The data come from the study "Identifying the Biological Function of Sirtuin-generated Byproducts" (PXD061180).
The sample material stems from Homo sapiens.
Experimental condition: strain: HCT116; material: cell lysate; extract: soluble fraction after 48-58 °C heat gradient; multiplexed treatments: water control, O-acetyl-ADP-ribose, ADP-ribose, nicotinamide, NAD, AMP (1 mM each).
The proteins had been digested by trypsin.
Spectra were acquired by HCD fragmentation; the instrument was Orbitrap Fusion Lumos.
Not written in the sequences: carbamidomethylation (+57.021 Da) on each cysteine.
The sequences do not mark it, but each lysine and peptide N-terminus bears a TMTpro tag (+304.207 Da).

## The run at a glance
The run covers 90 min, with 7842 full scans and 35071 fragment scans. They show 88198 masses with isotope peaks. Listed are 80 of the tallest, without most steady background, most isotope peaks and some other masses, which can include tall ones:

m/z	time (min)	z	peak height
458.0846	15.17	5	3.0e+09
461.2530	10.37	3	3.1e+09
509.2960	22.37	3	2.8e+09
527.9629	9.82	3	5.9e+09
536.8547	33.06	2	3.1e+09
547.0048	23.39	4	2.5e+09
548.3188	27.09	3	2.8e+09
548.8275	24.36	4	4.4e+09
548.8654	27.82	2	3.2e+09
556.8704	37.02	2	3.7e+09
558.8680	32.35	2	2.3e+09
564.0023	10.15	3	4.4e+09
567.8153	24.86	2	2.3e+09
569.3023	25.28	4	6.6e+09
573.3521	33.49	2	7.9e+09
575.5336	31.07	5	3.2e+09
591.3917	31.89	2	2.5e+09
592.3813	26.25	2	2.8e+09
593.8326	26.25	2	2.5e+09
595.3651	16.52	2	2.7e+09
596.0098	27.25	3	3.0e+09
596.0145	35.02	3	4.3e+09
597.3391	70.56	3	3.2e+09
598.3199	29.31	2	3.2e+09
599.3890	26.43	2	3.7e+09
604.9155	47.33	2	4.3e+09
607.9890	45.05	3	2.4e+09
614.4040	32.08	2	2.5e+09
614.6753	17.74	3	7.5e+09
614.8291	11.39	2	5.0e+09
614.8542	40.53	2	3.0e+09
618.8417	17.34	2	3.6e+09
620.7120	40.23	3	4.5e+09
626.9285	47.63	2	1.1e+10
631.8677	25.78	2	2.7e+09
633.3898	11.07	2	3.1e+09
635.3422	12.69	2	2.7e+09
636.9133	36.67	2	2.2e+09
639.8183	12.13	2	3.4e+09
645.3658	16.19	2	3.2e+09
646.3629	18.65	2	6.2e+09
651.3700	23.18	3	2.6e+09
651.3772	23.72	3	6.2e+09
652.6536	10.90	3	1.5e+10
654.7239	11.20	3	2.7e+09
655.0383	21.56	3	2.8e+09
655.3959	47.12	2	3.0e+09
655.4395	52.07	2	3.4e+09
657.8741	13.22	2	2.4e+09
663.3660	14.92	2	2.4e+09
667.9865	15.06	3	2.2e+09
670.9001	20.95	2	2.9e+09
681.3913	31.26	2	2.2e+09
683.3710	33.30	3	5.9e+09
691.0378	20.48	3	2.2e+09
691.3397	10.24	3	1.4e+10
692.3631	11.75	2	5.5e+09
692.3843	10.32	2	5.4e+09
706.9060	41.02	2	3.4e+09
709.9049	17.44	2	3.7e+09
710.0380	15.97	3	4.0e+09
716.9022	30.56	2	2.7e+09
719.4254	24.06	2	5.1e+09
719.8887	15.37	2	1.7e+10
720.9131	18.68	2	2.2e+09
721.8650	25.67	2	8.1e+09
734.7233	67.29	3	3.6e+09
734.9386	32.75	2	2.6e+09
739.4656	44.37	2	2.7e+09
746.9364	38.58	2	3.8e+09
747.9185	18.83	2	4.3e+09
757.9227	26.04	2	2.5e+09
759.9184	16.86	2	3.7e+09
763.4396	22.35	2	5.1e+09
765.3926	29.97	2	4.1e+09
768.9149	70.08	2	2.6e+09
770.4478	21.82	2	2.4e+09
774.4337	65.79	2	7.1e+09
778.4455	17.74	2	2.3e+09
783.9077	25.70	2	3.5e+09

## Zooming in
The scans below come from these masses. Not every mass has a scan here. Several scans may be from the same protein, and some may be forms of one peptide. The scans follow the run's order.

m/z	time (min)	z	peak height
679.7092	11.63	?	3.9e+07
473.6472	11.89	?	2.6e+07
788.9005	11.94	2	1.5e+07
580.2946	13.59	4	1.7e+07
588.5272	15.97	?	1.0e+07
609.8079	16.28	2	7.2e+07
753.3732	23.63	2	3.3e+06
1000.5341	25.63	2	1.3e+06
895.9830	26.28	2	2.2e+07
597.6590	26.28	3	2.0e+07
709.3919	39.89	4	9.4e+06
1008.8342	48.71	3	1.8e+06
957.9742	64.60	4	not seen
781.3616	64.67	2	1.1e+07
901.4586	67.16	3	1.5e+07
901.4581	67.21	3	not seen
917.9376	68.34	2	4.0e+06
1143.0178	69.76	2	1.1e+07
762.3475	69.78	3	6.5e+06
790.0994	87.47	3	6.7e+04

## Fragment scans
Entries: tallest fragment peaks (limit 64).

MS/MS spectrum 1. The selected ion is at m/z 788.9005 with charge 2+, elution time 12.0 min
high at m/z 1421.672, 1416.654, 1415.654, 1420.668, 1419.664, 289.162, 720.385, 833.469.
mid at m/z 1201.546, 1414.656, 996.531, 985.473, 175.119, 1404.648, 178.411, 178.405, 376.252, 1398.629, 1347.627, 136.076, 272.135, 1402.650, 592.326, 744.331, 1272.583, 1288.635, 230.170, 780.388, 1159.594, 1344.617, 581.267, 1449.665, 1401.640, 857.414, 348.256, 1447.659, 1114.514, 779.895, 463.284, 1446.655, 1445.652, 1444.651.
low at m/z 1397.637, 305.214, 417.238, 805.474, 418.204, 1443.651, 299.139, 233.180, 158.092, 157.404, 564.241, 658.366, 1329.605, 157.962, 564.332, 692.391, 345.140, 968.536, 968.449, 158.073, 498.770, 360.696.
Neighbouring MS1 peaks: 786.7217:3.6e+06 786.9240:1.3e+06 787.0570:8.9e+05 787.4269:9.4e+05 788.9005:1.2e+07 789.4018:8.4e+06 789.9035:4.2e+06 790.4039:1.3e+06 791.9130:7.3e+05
Peak identities: y1 +R (175.119), y2 +N (289.162), y3 +E (418.204), y4 +Y (581.267), y5 +Y (744.331), y6 +I (857.414), y7 +Q (985.473), y8 +E (1114.514), y9 +S (1201.546), b1 +A (376.252), b2 +S (463.284), b3 +E (592.326), b4 +Q (720.385), b5 +I (833.469), b6 +Y (996.531), b7 +Y (1159.594), b8 +E (1288.635), y1-NH3 (158.092), y2-NH3 (272.135), y4-NH3 (564.241), y7-NH3 (968.449), a1 (348.256), a3 (564.332), a4 (692.391), a5 (805.474), a6 (968.536), parent-H2O(2+) (779.895), parent-NH3(2+) (780.388), int SEQ (345.140), imm Y (136.076), cleaved tag (305.214)
Candidates, best first:
- ASEQIYYENR: 0.99
Protein: Anthrax toxin receptor 1 (ANTXR1, Q9H6X2)

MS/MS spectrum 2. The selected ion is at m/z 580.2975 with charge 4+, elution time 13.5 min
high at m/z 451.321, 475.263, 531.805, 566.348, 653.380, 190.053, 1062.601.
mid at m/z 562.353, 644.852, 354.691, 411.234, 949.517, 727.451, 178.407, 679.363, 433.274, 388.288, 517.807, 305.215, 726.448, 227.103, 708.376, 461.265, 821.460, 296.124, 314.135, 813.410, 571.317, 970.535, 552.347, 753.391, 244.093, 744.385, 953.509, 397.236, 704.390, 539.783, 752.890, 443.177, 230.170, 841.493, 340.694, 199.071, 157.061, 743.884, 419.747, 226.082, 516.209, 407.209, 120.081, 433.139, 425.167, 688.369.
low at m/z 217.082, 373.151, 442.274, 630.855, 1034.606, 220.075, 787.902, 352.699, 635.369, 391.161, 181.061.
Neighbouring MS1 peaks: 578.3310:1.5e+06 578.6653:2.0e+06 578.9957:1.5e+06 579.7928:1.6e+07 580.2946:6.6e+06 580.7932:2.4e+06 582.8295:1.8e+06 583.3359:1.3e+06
Peak identities: y1 +K (451.321), y2 +D (566.348), y3 +S (653.380), y4 +C (813.410), y4(2+) (407.209), b1 +H (442.274), b2 +E (571.317), b3 +H (708.376), b3(2+) (354.691), b4 +L (821.460), b4(2+) (411.234), b5 +Q (949.517), b5(2+) (475.263), b6 +L (1062.601), b6(2+) (531.805), b8(2+) +PE (644.852), b9(2+) +S (688.369), b10(2+) +E (752.890), y3-H2O (635.369), b9-H2O(2+) (679.363), b10-H2O(2+) (743.884), a6 (1034.606), int ES-H2O (199.071), int ES (217.082), int PE (227.103), int PES-H2O (296.124), int PES (314.135), int PESE (443.177), cleaved tag (305.215), b10-H2O(2+) iso1 (744.385), b10(2+) iso1 (753.391)
Candidates, best first:
- HEHLQLPESECSDK isolated at M+1: 0.99
Protein: Very large A-kinase anchor protein (CRYBG3, Q68DQ2)

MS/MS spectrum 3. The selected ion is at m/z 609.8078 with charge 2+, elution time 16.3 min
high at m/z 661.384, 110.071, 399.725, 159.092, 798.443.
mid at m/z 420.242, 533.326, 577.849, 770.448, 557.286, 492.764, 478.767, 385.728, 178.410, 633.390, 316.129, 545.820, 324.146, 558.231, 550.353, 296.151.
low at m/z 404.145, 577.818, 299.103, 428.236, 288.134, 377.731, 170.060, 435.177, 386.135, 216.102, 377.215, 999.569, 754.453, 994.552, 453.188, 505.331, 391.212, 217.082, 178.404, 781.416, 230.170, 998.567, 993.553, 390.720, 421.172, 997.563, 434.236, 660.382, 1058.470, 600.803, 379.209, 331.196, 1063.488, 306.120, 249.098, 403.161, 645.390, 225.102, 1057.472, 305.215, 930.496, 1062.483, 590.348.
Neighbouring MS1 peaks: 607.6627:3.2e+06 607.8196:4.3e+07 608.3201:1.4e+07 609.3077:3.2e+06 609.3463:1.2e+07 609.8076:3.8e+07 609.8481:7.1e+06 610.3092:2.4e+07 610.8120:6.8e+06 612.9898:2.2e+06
Peak identities: y3 +WES (421.172), y4 +H (558.231), b1 +D (420.242), b2 +I (533.326), b3 +Q (661.384), b4 +H (798.443), b4(2+) (399.725), b5(2+) +W (492.764), b6(2+) +E (557.286), y2-H2O (217.082), y3-H2O (403.161), b4-NH3 (781.416), b4-H2O(2+) (390.720), b4-NH3(2+) (391.212), a2 (505.331), a3 (633.390), a4 (770.448), parent-H2O(2+) (600.803), int WE-CO (288.134), int HW-CO (296.151), int WE (316.129), int HW (324.146), int IQH (379.209), int HWE-H2O (435.177), int HWE (453.188), imm H (110.071), imm W (159.092), cleaved tag (305.215)
Candidates, best first:
- DIQHWES: 0.99
Protein: Ribonucleoside-diphosphate reductase subunit M2 (RRM2, P31350)

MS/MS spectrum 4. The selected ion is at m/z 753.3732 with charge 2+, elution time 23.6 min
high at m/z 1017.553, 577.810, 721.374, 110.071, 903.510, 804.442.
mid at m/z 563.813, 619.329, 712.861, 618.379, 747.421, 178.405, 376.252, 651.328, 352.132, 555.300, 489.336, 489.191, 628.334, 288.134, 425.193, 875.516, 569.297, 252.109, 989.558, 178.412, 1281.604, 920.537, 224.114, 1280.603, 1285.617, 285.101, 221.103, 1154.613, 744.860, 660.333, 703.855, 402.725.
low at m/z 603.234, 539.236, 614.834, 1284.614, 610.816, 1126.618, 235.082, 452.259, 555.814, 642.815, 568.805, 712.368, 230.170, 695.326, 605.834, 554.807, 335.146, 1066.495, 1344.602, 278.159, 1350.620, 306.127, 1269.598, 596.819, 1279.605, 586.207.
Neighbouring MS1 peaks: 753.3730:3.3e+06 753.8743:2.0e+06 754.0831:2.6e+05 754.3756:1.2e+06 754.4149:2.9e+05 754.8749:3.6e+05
Peak identities: y2 +M(ox)W (352.132), y3 +H (489.191), y4 +N (603.234), b1 +A (376.252), b2 +I (489.336), b3 +E (618.379), b4 +E (747.421), b5 +G (804.442), b6 +V (903.510), b7 +N (1017.553), b8 +H (1154.613), b8(2+) (577.810), b9(2+) +M(ox) (651.328), y2-CH4SO (288.134), y3-CH4SO (425.193), y4-CH4SO (539.236), y4-NH3 (586.207), y6-CH4SO (695.326), y9-CH4SO (1066.495), b8-H2O(2+) (568.805), b8-NH3(2+) (569.297), b9-NH3 (1284.614), b9-NH3(2+) (642.815), a6 (875.516), a7 (989.558), a8 (1126.618), parent-CH4SO(2+) (721.374), parent-NH3(2+) (744.860), int NH-CO (224.114), int NH (252.109), int HM(ox) (285.101), imm H (110.071), b9-NH3 iso1 (1285.617)
Candidates, best first:
- AIEEGVNHM(ox)W: 0.99
Protein: Glucosamine-6-phosphate deaminase 2 (GNPDA2, Q8TDQ7) (or a close relative)

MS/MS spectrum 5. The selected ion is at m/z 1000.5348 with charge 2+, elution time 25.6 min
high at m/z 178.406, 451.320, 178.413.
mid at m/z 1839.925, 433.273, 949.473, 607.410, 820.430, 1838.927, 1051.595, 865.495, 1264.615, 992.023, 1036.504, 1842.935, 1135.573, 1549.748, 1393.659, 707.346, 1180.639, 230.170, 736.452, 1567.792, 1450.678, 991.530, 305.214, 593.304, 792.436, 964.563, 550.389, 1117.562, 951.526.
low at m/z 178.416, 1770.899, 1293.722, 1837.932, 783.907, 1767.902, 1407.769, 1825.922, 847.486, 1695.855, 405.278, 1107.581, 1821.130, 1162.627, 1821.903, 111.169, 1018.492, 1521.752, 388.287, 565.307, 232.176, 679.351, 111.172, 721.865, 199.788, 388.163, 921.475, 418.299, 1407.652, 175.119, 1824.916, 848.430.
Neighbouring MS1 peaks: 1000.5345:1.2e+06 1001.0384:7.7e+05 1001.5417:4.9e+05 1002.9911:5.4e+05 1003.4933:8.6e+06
Peak identities: y1 +K (451.320), y2 +V (550.389), y3 +G (607.410), y4 +E (736.452), y5 +E (865.495), y6 +V (964.563), y7 +S (1051.595), y8 +E (1180.639), y9 +I (1293.722), y10 +N (1407.769), y11 +C (1567.792), b1 +Q (433.273), b2 +C (593.304), b3 +N (707.346), b4 +I (820.430), b5 +E (949.473), b6 +S (1036.504), b7 +V (1135.573), b8 +E (1264.615), b9 +E (1393.659), b10 +G (1450.678), b11 +V (1549.748), y5-H2O (847.486), y8-H2O (1162.627), b6-H2O (1018.492), b7-H2O (1117.562), a1 (405.278), a2 (565.307), a3 (679.351), a4 (792.436), a5 (921.475), a7 (1107.581), a11 (1521.752), parent-H2O(2+) (991.530), parent-NH3(2+) (992.023), int CNI (388.163), cleaved tag (305.214)
Candidates, best first:
- QCNIESVEEGVK: 0.99
Protein: Nuclear receptor-binding protein (NRBP1, Q9UHY1)

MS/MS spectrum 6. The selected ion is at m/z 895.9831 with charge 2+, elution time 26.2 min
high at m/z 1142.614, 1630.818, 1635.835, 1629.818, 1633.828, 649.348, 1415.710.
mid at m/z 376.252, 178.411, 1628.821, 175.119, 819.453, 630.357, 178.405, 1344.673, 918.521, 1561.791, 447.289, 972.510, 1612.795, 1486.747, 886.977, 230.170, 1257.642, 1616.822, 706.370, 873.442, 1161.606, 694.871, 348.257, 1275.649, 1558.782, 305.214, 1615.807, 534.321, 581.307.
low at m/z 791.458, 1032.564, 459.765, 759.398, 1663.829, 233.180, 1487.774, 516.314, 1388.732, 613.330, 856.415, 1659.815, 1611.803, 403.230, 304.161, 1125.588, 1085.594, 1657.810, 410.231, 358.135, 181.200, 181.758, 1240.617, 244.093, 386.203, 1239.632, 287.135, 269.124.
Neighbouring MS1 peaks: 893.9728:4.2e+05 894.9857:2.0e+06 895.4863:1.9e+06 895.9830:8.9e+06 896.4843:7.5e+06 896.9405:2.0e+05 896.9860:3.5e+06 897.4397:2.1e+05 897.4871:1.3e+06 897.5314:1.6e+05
Peak identities: y1 +R (175.119), y2 +E (304.161), y3 +V (403.230), y4 +L (516.314), y5 +N (630.357), y6 +E (759.398), y7 +N (873.442), y8 +V (972.510), y9 +I (1085.594), y10 +G (1142.614), y11 +D (1257.642), y12 +S (1344.673), y13 +A (1415.710), b1 +A (376.252), b2 +A (447.289), b3 +S (534.321), b4 +D (649.348), b5 +G (706.370), b6 +I (819.453), b7 +V (918.521), b8 +N (1032.564), b9 +E (1161.606), b10 +N (1275.649), b11 +L (1388.732), y2-NH3 (287.135), y3-NH3 (386.203), y5-NH3 (613.330), y7-NH3 (856.415), y10-NH3 (1125.588), y11-H2O (1239.632), y11-NH3 (1240.617), a1 (348.257), a6 (791.458), parent-H2O(2+) (886.977), int NE (244.093), int NEN (358.135), cleaved tag (305.214)
Candidates, best first:
- AASDGIVNENLVER: 0.99
Protein: Ribonucleoside-diphosphate reductase subunit M2 (RRM2, P31350) (or a close relative)

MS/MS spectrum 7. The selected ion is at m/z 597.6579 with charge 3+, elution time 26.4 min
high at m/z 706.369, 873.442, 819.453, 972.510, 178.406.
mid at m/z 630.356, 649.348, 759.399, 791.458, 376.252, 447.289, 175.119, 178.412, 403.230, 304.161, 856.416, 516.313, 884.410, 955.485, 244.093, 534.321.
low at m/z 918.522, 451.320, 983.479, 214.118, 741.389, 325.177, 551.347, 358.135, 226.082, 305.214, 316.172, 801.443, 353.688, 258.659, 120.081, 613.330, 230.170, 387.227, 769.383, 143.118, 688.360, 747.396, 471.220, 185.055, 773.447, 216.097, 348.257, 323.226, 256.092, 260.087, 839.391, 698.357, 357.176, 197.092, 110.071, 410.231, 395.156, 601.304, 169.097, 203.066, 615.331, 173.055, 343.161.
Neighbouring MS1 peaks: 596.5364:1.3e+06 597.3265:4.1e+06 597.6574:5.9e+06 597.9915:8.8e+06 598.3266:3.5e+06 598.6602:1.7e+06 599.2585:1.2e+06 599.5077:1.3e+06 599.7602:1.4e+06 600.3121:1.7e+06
The same neutral mass as scan 6, at another charge and at about the same time. Shared peaks include scan 6's y1, y2, y3, y4, y5, y6, y7 and y8.
Peak identities: y1 +R (175.119), y2 +E (304.161), y3 +V (403.230), y4 +L (516.313), y4(2+) (258.659), y5 +N (630.356), y6 +E (759.399), y7 +N (873.442), y8 +V (972.510), b1 +A (376.252), b2 +A (447.289), b3 +S (534.321), b4 +D (649.348), b5 +G (706.369), b6 +I (819.453), b7 +V (918.522), y5-NH3 (613.330), y6-H2O (741.389), y7-NH3 (856.416), y8-NH3 (955.485), b5-H2O (688.360), b6-H2O (801.443), a1 (348.257), a6 (791.458), int DG (173.055), int SD-H2O (185.055), int SD (203.066), int VN (214.118), int NE-CO (216.097), int NE-H2O (226.082), int NE (244.093), int SDG (260.087), int VNE (343.161), int ENL (357.176), int NEN (358.135), int NENL (471.220), cleaved tag (305.214)
Candidates, best first:
- AASDGIVNENLVER: 0.99
Protein: Ribonucleoside-diphosphate reductase subunit M2 (RRM2, P31350) (or a close relative)

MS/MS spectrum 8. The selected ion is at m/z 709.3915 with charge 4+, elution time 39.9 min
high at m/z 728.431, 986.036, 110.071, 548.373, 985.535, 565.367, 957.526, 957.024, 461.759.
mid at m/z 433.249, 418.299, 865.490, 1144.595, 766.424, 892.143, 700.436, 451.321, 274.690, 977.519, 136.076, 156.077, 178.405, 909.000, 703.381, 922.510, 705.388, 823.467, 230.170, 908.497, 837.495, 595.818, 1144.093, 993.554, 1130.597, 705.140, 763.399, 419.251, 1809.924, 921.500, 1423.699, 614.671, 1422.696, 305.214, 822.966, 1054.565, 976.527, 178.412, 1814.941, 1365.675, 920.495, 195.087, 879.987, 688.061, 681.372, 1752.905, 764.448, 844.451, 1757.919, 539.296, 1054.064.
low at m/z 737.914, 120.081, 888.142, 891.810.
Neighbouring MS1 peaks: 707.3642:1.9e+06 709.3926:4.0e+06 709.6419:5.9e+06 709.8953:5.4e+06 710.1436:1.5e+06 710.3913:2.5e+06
Peak identities: y1 +K (451.321), y2 +P (548.373), y2(2+) (274.690), y4 +SE (764.448), y6 +QT (993.554), y9(2+) +RPD (681.372), y10(2+) +I (737.914), y11(2+) +G (766.424), y12(2+) +L (822.966), y13(2+) +N (879.987), y14(2+) +G (908.497), y15(2+) +P (957.024), y17(2+) +HG (1054.064), b1 +L (418.299), b2 +F (565.367), b3 +Y (728.431), b4 +H (865.490), b4(2+) (433.249), b5 +G (922.510), b5(2+) (461.759), b8(2+) +PGN (595.818), b14(2+) (921.500), b14(3+) (614.671), b15(2+) +Q (985.535), b18(2+) +TSE (1144.093), y6-NH3 (976.527), a3 (700.436), a4 (837.495), parent-NH3(4+) (705.140), int HG (195.087), imm H (110.071), imm F (120.081), imm Y (136.076), cleaved tag (305.214), parent-NH3(4+) iso1 (705.388), y12(2+) iso1 (823.467), y14(2+) iso1 (909.000), y15(2+) iso1 (957.526), b15(2+) iso1 (986.036), y17(2+) iso1 (1054.565), b18(2+) iso1 (1144.595)
Candidates, best first:
- LFYHGPGNLGIRPDQTSEPK: 0.99
Protein: NADH-cytochrome b5 reductase 2 (CYB5R2, Q6BCY4)

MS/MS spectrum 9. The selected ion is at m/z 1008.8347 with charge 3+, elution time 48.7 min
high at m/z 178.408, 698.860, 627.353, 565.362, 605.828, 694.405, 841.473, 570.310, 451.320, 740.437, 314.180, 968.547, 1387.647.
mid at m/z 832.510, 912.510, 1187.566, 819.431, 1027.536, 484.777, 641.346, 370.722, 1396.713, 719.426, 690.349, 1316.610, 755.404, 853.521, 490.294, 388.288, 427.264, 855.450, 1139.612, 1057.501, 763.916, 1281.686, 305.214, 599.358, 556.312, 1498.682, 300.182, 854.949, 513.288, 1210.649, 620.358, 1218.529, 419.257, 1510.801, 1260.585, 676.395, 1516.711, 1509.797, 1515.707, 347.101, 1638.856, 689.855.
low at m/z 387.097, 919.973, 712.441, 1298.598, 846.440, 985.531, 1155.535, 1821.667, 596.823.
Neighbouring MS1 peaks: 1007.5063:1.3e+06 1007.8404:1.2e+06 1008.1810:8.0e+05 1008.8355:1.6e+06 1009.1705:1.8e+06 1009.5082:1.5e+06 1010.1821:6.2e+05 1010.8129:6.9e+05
Peak identities: y1 +K (451.320), y2 +N (565.362), y3 +E (694.405), y4 +F (841.473), y5 +A (912.510), y6 +D (1027.536), y7 +C (1187.566), y8 +E (1316.610), y9 +A (1387.647), y10 +Q (1515.707), b1 +N (419.257), b2 +A (490.294), b3 +H (627.353), b3(2+) (314.180), b4 +I (740.437), b4(2+) (370.722), b5 +L (853.521), b5(2+) (427.264), b6 +D (968.547), b6(2+) (484.777), b7(2+) +G (513.288), b8 +N (1139.612), b8(2+) (570.310), b9 +A (1210.649), b9(2+) (605.828), b10 +A (1281.686), b10(2+) (641.346), b11 +D (1396.713), b11(2+) (698.860), b12 +L (1509.797), b12(2+) (755.404), b13(2+) +Q (819.431), b14(2+) +A (854.949), y3-H2O (676.395), y8-H2O (1298.598), y10-NH3 (1498.682), b9-H2O(2+) (596.823), b11-H2O(2+) (689.855), b11-NH3(2+) (690.349), b14-NH3(2+) (846.440), a3 (599.358), a4 (712.441), int CDA (347.101), cleaved tag (305.214), b14(2+) iso1 (855.450), b12 iso1 (1510.801), y10 iso1 (1516.711)
Candidates, best first:
- NAHILDGNAADLQAECDAFENK: 0.99
Protein: Glucosamine-6-phosphate deaminase 2 (GNPDA2, Q8TDQ7)

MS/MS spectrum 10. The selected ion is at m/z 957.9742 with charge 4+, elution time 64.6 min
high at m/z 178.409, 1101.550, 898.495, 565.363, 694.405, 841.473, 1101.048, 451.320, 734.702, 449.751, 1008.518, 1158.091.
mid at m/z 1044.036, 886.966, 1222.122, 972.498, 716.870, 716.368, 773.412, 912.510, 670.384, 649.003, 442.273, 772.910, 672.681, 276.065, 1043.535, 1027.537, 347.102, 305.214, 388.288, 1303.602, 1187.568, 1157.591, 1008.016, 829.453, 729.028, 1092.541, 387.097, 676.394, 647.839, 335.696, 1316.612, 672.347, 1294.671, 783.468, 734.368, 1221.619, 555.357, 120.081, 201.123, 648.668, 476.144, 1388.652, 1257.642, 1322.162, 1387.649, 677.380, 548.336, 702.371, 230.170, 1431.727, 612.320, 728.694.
Relative to scan 9, the neutral mass is about 804.39 Da heavier. Shared peaks include scan 9's y2, y3, y4, y5, y6, y7, y8 and y9. Moved by the same mass, divided by the ion's charge: scan 9's b2 to 1294.671 (b9 here), b3 to 1431.727 (b10 here), b3(2+) to 716.368 (b10(2+) here), b4(2+) to 772.910 (b11(2+) here), b5(2+) to 829.453 (b12(2+) here).
Peak identities: y1 +K (451.320), y2 +N (565.363), y3 +E (694.405), y4 +F (841.473), y5 +A (912.510), y6 +D (1027.537), y7 +C (1187.568), y8 +E (1316.612), y9 +A (1387.649), b1 +H (442.273), b2 +I (555.357), b3 +D (670.384), b3(2+) (335.696), b4 +I (783.468), b5 +D (898.495), b5(2+) (449.751), b8(2+) +PNN (612.320), b9 +A (1294.671), b9(2+) (647.839), b10 +H (1431.727), b10(2+) (716.368), b11(2+) +I (772.910), b12(2+) +L (829.453), b13(2+) +D (886.966), b15(2+) +GN (972.498), b15(3+) (648.668), b16(2+) +A (1008.016), b16(3+) (672.347), b17(2+) +A (1043.535), b18(2+) +D (1101.048), b18(3+) (734.368), b19(2+) +L (1157.591), b20(2+) +Q (1221.619), y2-NH3 (548.336), y3-H2O (676.394), y3-NH3 (677.380), b18-NH3(2+) (1092.541), int CD (276.065), int CDA (347.102), int AECD (476.144), imm F (120.081), cleaved tag (305.214), b15(3+) iso1 (649.003), b16(3+) iso1 (672.681), b10(2+) iso1 (716.870), b11(2+) iso1 (773.412), b16(2+) iso1 (1008.518), b17(2+) iso1 (1044.036), b18(2+) iso1 (1101.550), b19(2+) iso1 (1158.091), b20(2+) iso1 (1222.122), y9 iso1 (1388.652)
Candidates, best first:
- HIDIDPNNAHILDGNAADLQAECDAFENK: 0.99
Protein: Glucosamine-6-phosphate deaminase 2 (GNPDA2, Q8TDQ7)

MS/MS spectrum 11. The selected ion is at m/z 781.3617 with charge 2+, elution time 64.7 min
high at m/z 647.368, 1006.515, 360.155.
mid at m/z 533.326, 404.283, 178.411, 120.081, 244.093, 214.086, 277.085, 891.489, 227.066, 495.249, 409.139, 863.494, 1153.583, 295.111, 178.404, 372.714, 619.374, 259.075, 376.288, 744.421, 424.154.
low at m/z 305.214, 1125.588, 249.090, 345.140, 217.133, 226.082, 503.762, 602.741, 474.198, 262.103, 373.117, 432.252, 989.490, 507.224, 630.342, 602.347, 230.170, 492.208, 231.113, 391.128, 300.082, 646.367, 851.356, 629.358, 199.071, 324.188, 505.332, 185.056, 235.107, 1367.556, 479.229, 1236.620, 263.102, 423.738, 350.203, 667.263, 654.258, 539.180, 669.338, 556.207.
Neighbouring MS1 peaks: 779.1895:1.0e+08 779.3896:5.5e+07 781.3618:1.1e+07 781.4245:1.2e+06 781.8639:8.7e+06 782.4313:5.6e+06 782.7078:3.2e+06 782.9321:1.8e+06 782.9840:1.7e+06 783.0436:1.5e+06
Peak identities: y2 +EN (262.103), y3 +M(ox) (409.139), y4 +F (556.207), b1 +V (404.283), b2 +E (533.326), b3 +N (647.368), b4 +P (744.421), b5 +F (891.489), b6 +D (1006.515), b7 +F (1153.583), y2-H2O (244.093), y3-CH4SO (345.140), y3-H2O (391.128), y4-CH4SO (492.208), y4-NH3 (539.180), y7-CH4SO (851.356), b3-H2O (629.358), b3-NH3 (630.342), b6-NH3 (989.490), b8-CH4SO (1236.620), a1 (376.288), a2 (505.332), a3 (619.374), a5 (863.494), a7 (1125.588), int FD-CO (235.107), int M(ox)E-CO (249.090), int M(ox)E-H2O (259.075), int FD (263.102), int M(ox)E (277.085), int FM(ox) (295.111), int PFD (360.155), int FM(ox)E (424.154), int NPFD (474.198), int PFDF (507.224), int PFDFM(ox) (654.258), imm F (120.081), cleaved tag (305.214)
Candidates, best first:
- VENPFDFM(ox)EN: 0.99
Protein: Ribonucleoside-diphosphate reductase subunit M2 (RRM2, P31350)

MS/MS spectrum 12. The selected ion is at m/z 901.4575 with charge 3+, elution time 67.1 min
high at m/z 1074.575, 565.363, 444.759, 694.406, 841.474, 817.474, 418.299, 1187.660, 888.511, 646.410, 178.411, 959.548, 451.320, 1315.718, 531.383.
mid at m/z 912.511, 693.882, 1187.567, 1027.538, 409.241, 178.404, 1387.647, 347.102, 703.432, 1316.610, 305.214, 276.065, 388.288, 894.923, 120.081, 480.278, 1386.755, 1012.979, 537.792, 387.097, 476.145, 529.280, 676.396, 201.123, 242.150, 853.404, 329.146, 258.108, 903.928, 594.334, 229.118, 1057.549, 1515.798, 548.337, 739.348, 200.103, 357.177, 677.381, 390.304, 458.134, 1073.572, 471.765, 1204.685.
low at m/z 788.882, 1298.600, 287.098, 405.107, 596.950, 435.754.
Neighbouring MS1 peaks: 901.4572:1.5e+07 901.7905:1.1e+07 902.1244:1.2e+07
Compared with scan 9, the neutral mass is about 322.13 Da lighter. Shared peaks include that scan's y2, y3, y4, y5, y6, y7, y8 and y9. Moved by the same mass: scan 9's b4 to 418.299 (b1 here), b5 to 531.383 (b2 here), b6 to 646.410 (b3 here), b8 to 817.474 (b5 here), b9 to 888.511 (b6 here).
Peak identities: y1 +K (451.320), y2 +N (565.363), y3 +E (694.406), y4 +F (841.474), y5 +A (912.511), y6 +D (1027.538), y7 +C (1187.567), y8 +E (1316.610), y9 +A (1387.647), b1 +I (418.299), b2 +L (531.383), b3 +D (646.410), b4 +G (703.432), b5 +N (817.474), b6 +A (888.511), b7 +A (959.548), b8 +D (1074.575), b9 +L (1187.660), b10 +Q (1315.718), b11 +A (1386.755), b12 +E (1515.798), y2-NH3 (548.337), y3-H2O (676.396), y3-NH3 (677.381), y8-H2O (1298.600), b8-NH3 (1057.549), a1 (390.304), int QA (200.103), int LD-CO (201.123), int LD (229.118), int LQ (242.150), int AAD (258.108), int CD (276.065), int DGN (287.098), int QAE (329.146), int CDA (347.102), int DLQ (357.177), int ECD-H2O (387.097), int ECD (405.107), int AECD (476.145), imm F (120.081), cleaved tag (305.214)
Candidates, best first:
- ILDGNAADLQAECDAFENK: 0.99
Protein: Glucosamine-6-phosphate deaminase 2 (GNPDA2, Q8TDQ7)

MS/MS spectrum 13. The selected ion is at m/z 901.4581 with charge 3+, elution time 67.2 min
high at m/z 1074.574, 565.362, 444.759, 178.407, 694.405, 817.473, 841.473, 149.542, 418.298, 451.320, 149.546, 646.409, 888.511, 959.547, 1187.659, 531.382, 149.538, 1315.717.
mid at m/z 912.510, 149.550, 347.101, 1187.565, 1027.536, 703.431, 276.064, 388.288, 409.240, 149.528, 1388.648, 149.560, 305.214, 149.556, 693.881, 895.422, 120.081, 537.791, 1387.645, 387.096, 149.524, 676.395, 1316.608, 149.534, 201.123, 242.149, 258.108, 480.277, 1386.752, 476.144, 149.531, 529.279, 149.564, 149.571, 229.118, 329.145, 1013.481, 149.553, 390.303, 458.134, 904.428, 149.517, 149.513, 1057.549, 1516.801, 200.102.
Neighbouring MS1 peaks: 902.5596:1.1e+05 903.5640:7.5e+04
The same precursor as scan 12 and at about the same time. Shared peaks include scan 12's y2, y3, y4, y5, y6, y7, y8 and y9.
Peak identities: y1 +K (451.320), y2 +N (565.362), y3 +E (694.405), y4 +F (841.473), y5 +A (912.510), y6 +D (1027.536), y7 +C (1187.565), y8 +E (1316.608), y9 +A (1387.645), b1 +I (418.298), b2 +L (531.382), b3 +D (646.409), b4 +G (703.431), b5 +N (817.473), b6 +A (888.511), b7 +A (959.547), b8 +D (1074.574), b9 +L (1187.659), b10 +Q (1315.717), b11 +A (1386.752), y3-H2O (676.395), b8-NH3 (1057.549), a1 (390.303), int QA (200.102), int LD-CO (201.123), int LD (229.118), int LQ (242.149), int AAD (258.108), int CD (276.064), int QAE (329.145), int CDA (347.101), int AECD (476.144), imm F (120.081), cleaved tag (305.214), y9 iso1 (1388.648)
Candidates, best first:
- ILDGNAADLQAECDAFENK: 0.99
Protein: Glucosamine-6-phosphate deaminase 2 (GNPDA2, Q8TDQ7)

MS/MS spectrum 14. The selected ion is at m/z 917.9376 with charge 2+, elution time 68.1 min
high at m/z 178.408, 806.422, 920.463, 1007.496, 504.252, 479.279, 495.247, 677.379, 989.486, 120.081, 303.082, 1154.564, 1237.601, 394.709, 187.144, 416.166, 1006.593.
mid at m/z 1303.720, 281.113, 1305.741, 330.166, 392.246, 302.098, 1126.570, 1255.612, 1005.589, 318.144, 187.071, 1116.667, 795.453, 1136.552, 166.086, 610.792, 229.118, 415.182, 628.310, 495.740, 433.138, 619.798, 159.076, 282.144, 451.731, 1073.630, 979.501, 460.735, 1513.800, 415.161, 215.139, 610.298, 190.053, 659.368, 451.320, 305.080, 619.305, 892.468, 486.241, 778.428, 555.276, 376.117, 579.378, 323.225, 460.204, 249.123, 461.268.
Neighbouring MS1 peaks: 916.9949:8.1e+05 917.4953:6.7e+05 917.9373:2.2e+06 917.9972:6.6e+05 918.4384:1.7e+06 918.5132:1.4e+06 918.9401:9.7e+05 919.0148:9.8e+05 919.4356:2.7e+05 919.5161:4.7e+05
Peak identities: y1 +F (166.086), y2 +D (281.113), b1 +S (392.246), b2 +S (479.279), b4 +PT (677.379), b5 +E (806.422), b6 +N (920.463), b7 +S (1007.496), b8 +F (1154.564), b9 +T (1255.612), b2-H2O (461.268), b4-H2O (659.368), b7-H2O (989.486), b8-H2O (1136.552), b9-H2O (1237.601), a5 (778.428), a6 (892.468), a7 (979.501), a8 (1126.570), int DA-CO (159.076), int DA (187.071), int TL-CO (187.144), int TL (215.139), int LD (229.118), int FT (249.123), int DAD (302.098), int TLD (330.166), int SPTE (415.182), imm F (120.081)
Candidates, best first:
- SSPTENSFTLDADF: 0.99
Protein: Ribonucleoside-diphosphate reductase subunit M2 (RRM2, P31350)

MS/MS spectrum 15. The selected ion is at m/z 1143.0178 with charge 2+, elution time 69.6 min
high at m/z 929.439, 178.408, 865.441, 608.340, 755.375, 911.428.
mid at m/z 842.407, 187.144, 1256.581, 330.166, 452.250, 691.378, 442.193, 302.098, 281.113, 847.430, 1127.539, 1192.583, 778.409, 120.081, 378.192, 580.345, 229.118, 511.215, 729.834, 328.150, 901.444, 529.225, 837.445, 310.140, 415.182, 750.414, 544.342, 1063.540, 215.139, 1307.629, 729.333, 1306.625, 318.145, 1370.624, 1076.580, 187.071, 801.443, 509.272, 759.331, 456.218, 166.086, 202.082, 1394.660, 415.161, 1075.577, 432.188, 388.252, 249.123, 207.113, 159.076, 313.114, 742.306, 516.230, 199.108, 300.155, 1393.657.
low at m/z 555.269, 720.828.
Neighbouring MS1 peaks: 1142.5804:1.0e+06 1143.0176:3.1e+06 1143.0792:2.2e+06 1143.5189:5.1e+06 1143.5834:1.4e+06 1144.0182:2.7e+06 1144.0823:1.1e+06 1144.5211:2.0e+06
Against scan 14, the neutral mass is about 450.16 Da heavier. Recurring here: scan 14's y1 and y2. Moved by the same mass: scan 14's b1 to 842.407 (b5 here), b2 to 929.439 (b6 here), b4 to 1127.539 (b8 here), b5 to 1256.581 (b9 here), b6 to 1370.624 (b10 here).
Peak identities: y1 +F (166.086), y2 +D (281.113), b1 +M(ox) (452.250), b2 +G (509.272), b3 +V (608.340), b4 +M(ox) (755.375), b5 +S (842.407), b6 +S (929.439), b8 +PT (1127.539), b9 +E (1256.581), b10 +N (1370.624), b3-CH4SO (544.342), b4-CH4SO (691.378), b5-CH4SO (778.409), b6-CH4SO (865.441), b6-H2O (911.428), b8-CH4SO (1063.540), b9-CH4SO (1192.583), b10-CH4SO (1306.625), b11-CH4SO (1393.657), a3 (580.345), a6 (901.444), int LDA (300.155), int DAD (302.098), int PTE-H2O (310.140), int PTE (328.150), int TLD (330.166), int SPTE (415.182), int PTEN (442.193), int PTENS (529.225), imm F (120.081), b10-CH4SO iso1 (1307.629), b11-CH4SO iso1 (1394.660)
Candidates, best first:
- M(ox)GVM(ox)SSPTENSFTLDADF: 0.99
Protein: Ribonucleoside-diphosphate reductase subunit M2 (RRM2, P31350)

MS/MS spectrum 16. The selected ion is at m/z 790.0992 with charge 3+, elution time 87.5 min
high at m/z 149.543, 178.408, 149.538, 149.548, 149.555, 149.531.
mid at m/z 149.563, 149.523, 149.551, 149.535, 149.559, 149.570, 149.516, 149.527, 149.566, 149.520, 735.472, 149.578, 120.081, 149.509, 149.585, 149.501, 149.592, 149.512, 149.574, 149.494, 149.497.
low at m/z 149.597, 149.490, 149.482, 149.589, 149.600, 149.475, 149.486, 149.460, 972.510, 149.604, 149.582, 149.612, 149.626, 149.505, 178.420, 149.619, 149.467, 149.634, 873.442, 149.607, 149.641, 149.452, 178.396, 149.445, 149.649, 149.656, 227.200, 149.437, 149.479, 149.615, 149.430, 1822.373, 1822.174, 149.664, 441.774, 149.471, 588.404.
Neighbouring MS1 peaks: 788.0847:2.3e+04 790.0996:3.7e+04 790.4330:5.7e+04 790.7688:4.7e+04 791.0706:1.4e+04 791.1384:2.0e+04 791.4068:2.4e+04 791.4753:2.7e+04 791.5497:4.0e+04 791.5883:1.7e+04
Peak identities: y7 (873.442), y8 +V (972.510), b3 +VLA (588.404), b4 +F (735.472), imm F (120.081)
Candidates, best first:
- VLAFFAASDGIVNENLVER: 0.60
- something unlisted: 0.40
Protein: Ribonucleoside-diphosphate reductase subunit M2 (RRM2, P31350), if the peptide is right

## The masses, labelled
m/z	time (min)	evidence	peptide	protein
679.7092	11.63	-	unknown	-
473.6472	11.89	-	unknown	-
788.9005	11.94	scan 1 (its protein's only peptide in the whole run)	ASEQIYYENR	ANTXR1 (rests on one peptide)
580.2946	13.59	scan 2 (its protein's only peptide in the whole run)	HEHLQLPESECSDK isolated at M+1	CRYBG3 (rests on one peptide)
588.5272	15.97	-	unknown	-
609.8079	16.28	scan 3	DIQHWES	RRM2
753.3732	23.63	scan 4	AIEEGVNHM(ox)W	GNPDA2 (or a close relative)
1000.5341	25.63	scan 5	QCNIESVEEGVK	NRBP1
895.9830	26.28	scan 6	AASDGIVNENLVER	RRM2 (or a close relative)
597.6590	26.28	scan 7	AASDGIVNENLVER	RRM2 (or a close relative)
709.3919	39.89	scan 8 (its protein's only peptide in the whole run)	LFYHGPGNLGIRPDQTSEPK	CYB5R2 (rests on one peptide)
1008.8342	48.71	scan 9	NAHILDGNAADLQAECDAFENK	GNPDA2
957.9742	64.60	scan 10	HIDIDPNNAHILDGNAADLQAECDAFENK	GNPDA2
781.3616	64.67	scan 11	VENPFDFM(ox)EN	RRM2
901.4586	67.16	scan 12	ILDGNAADLQAECDAFENK	GNPDA2
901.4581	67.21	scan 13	ILDGNAADLQAECDAFENK	GNPDA2
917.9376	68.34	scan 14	SSPTENSFTLDADF	RRM2
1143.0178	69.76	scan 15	M(ox)GVM(ox)SSPTENSFTLDADF	RRM2
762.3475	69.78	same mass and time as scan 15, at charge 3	M(ox)GVM(ox)SSPTENSFTLDADF	RRM2
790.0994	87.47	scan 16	VLAFFAASDGIVNENLVER (uncertain)	RRM2, if the peptide is right

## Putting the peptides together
- Scans 3, 6, 7, 11, 14 and 15: 5 peptides of Ribonucleoside-diphosphate reductase subunit M2 (RRM2, P31350). These scans cover residues 112-118, 135-148, 343-352 and 372-389 of its 389 residues. 1 of the peptides could also come from a close relative. Scan 16 may belong here too.
- Scans 4, 9, 10, 12 and 13: 4 peptides of Glucosamine-6-phosphate deaminase 2 (GNPDA2, Q8TDQ7). These scans cover residues 96-124 and 215-224 of its 276 residues. 1 of the peptides could also come from a close relative.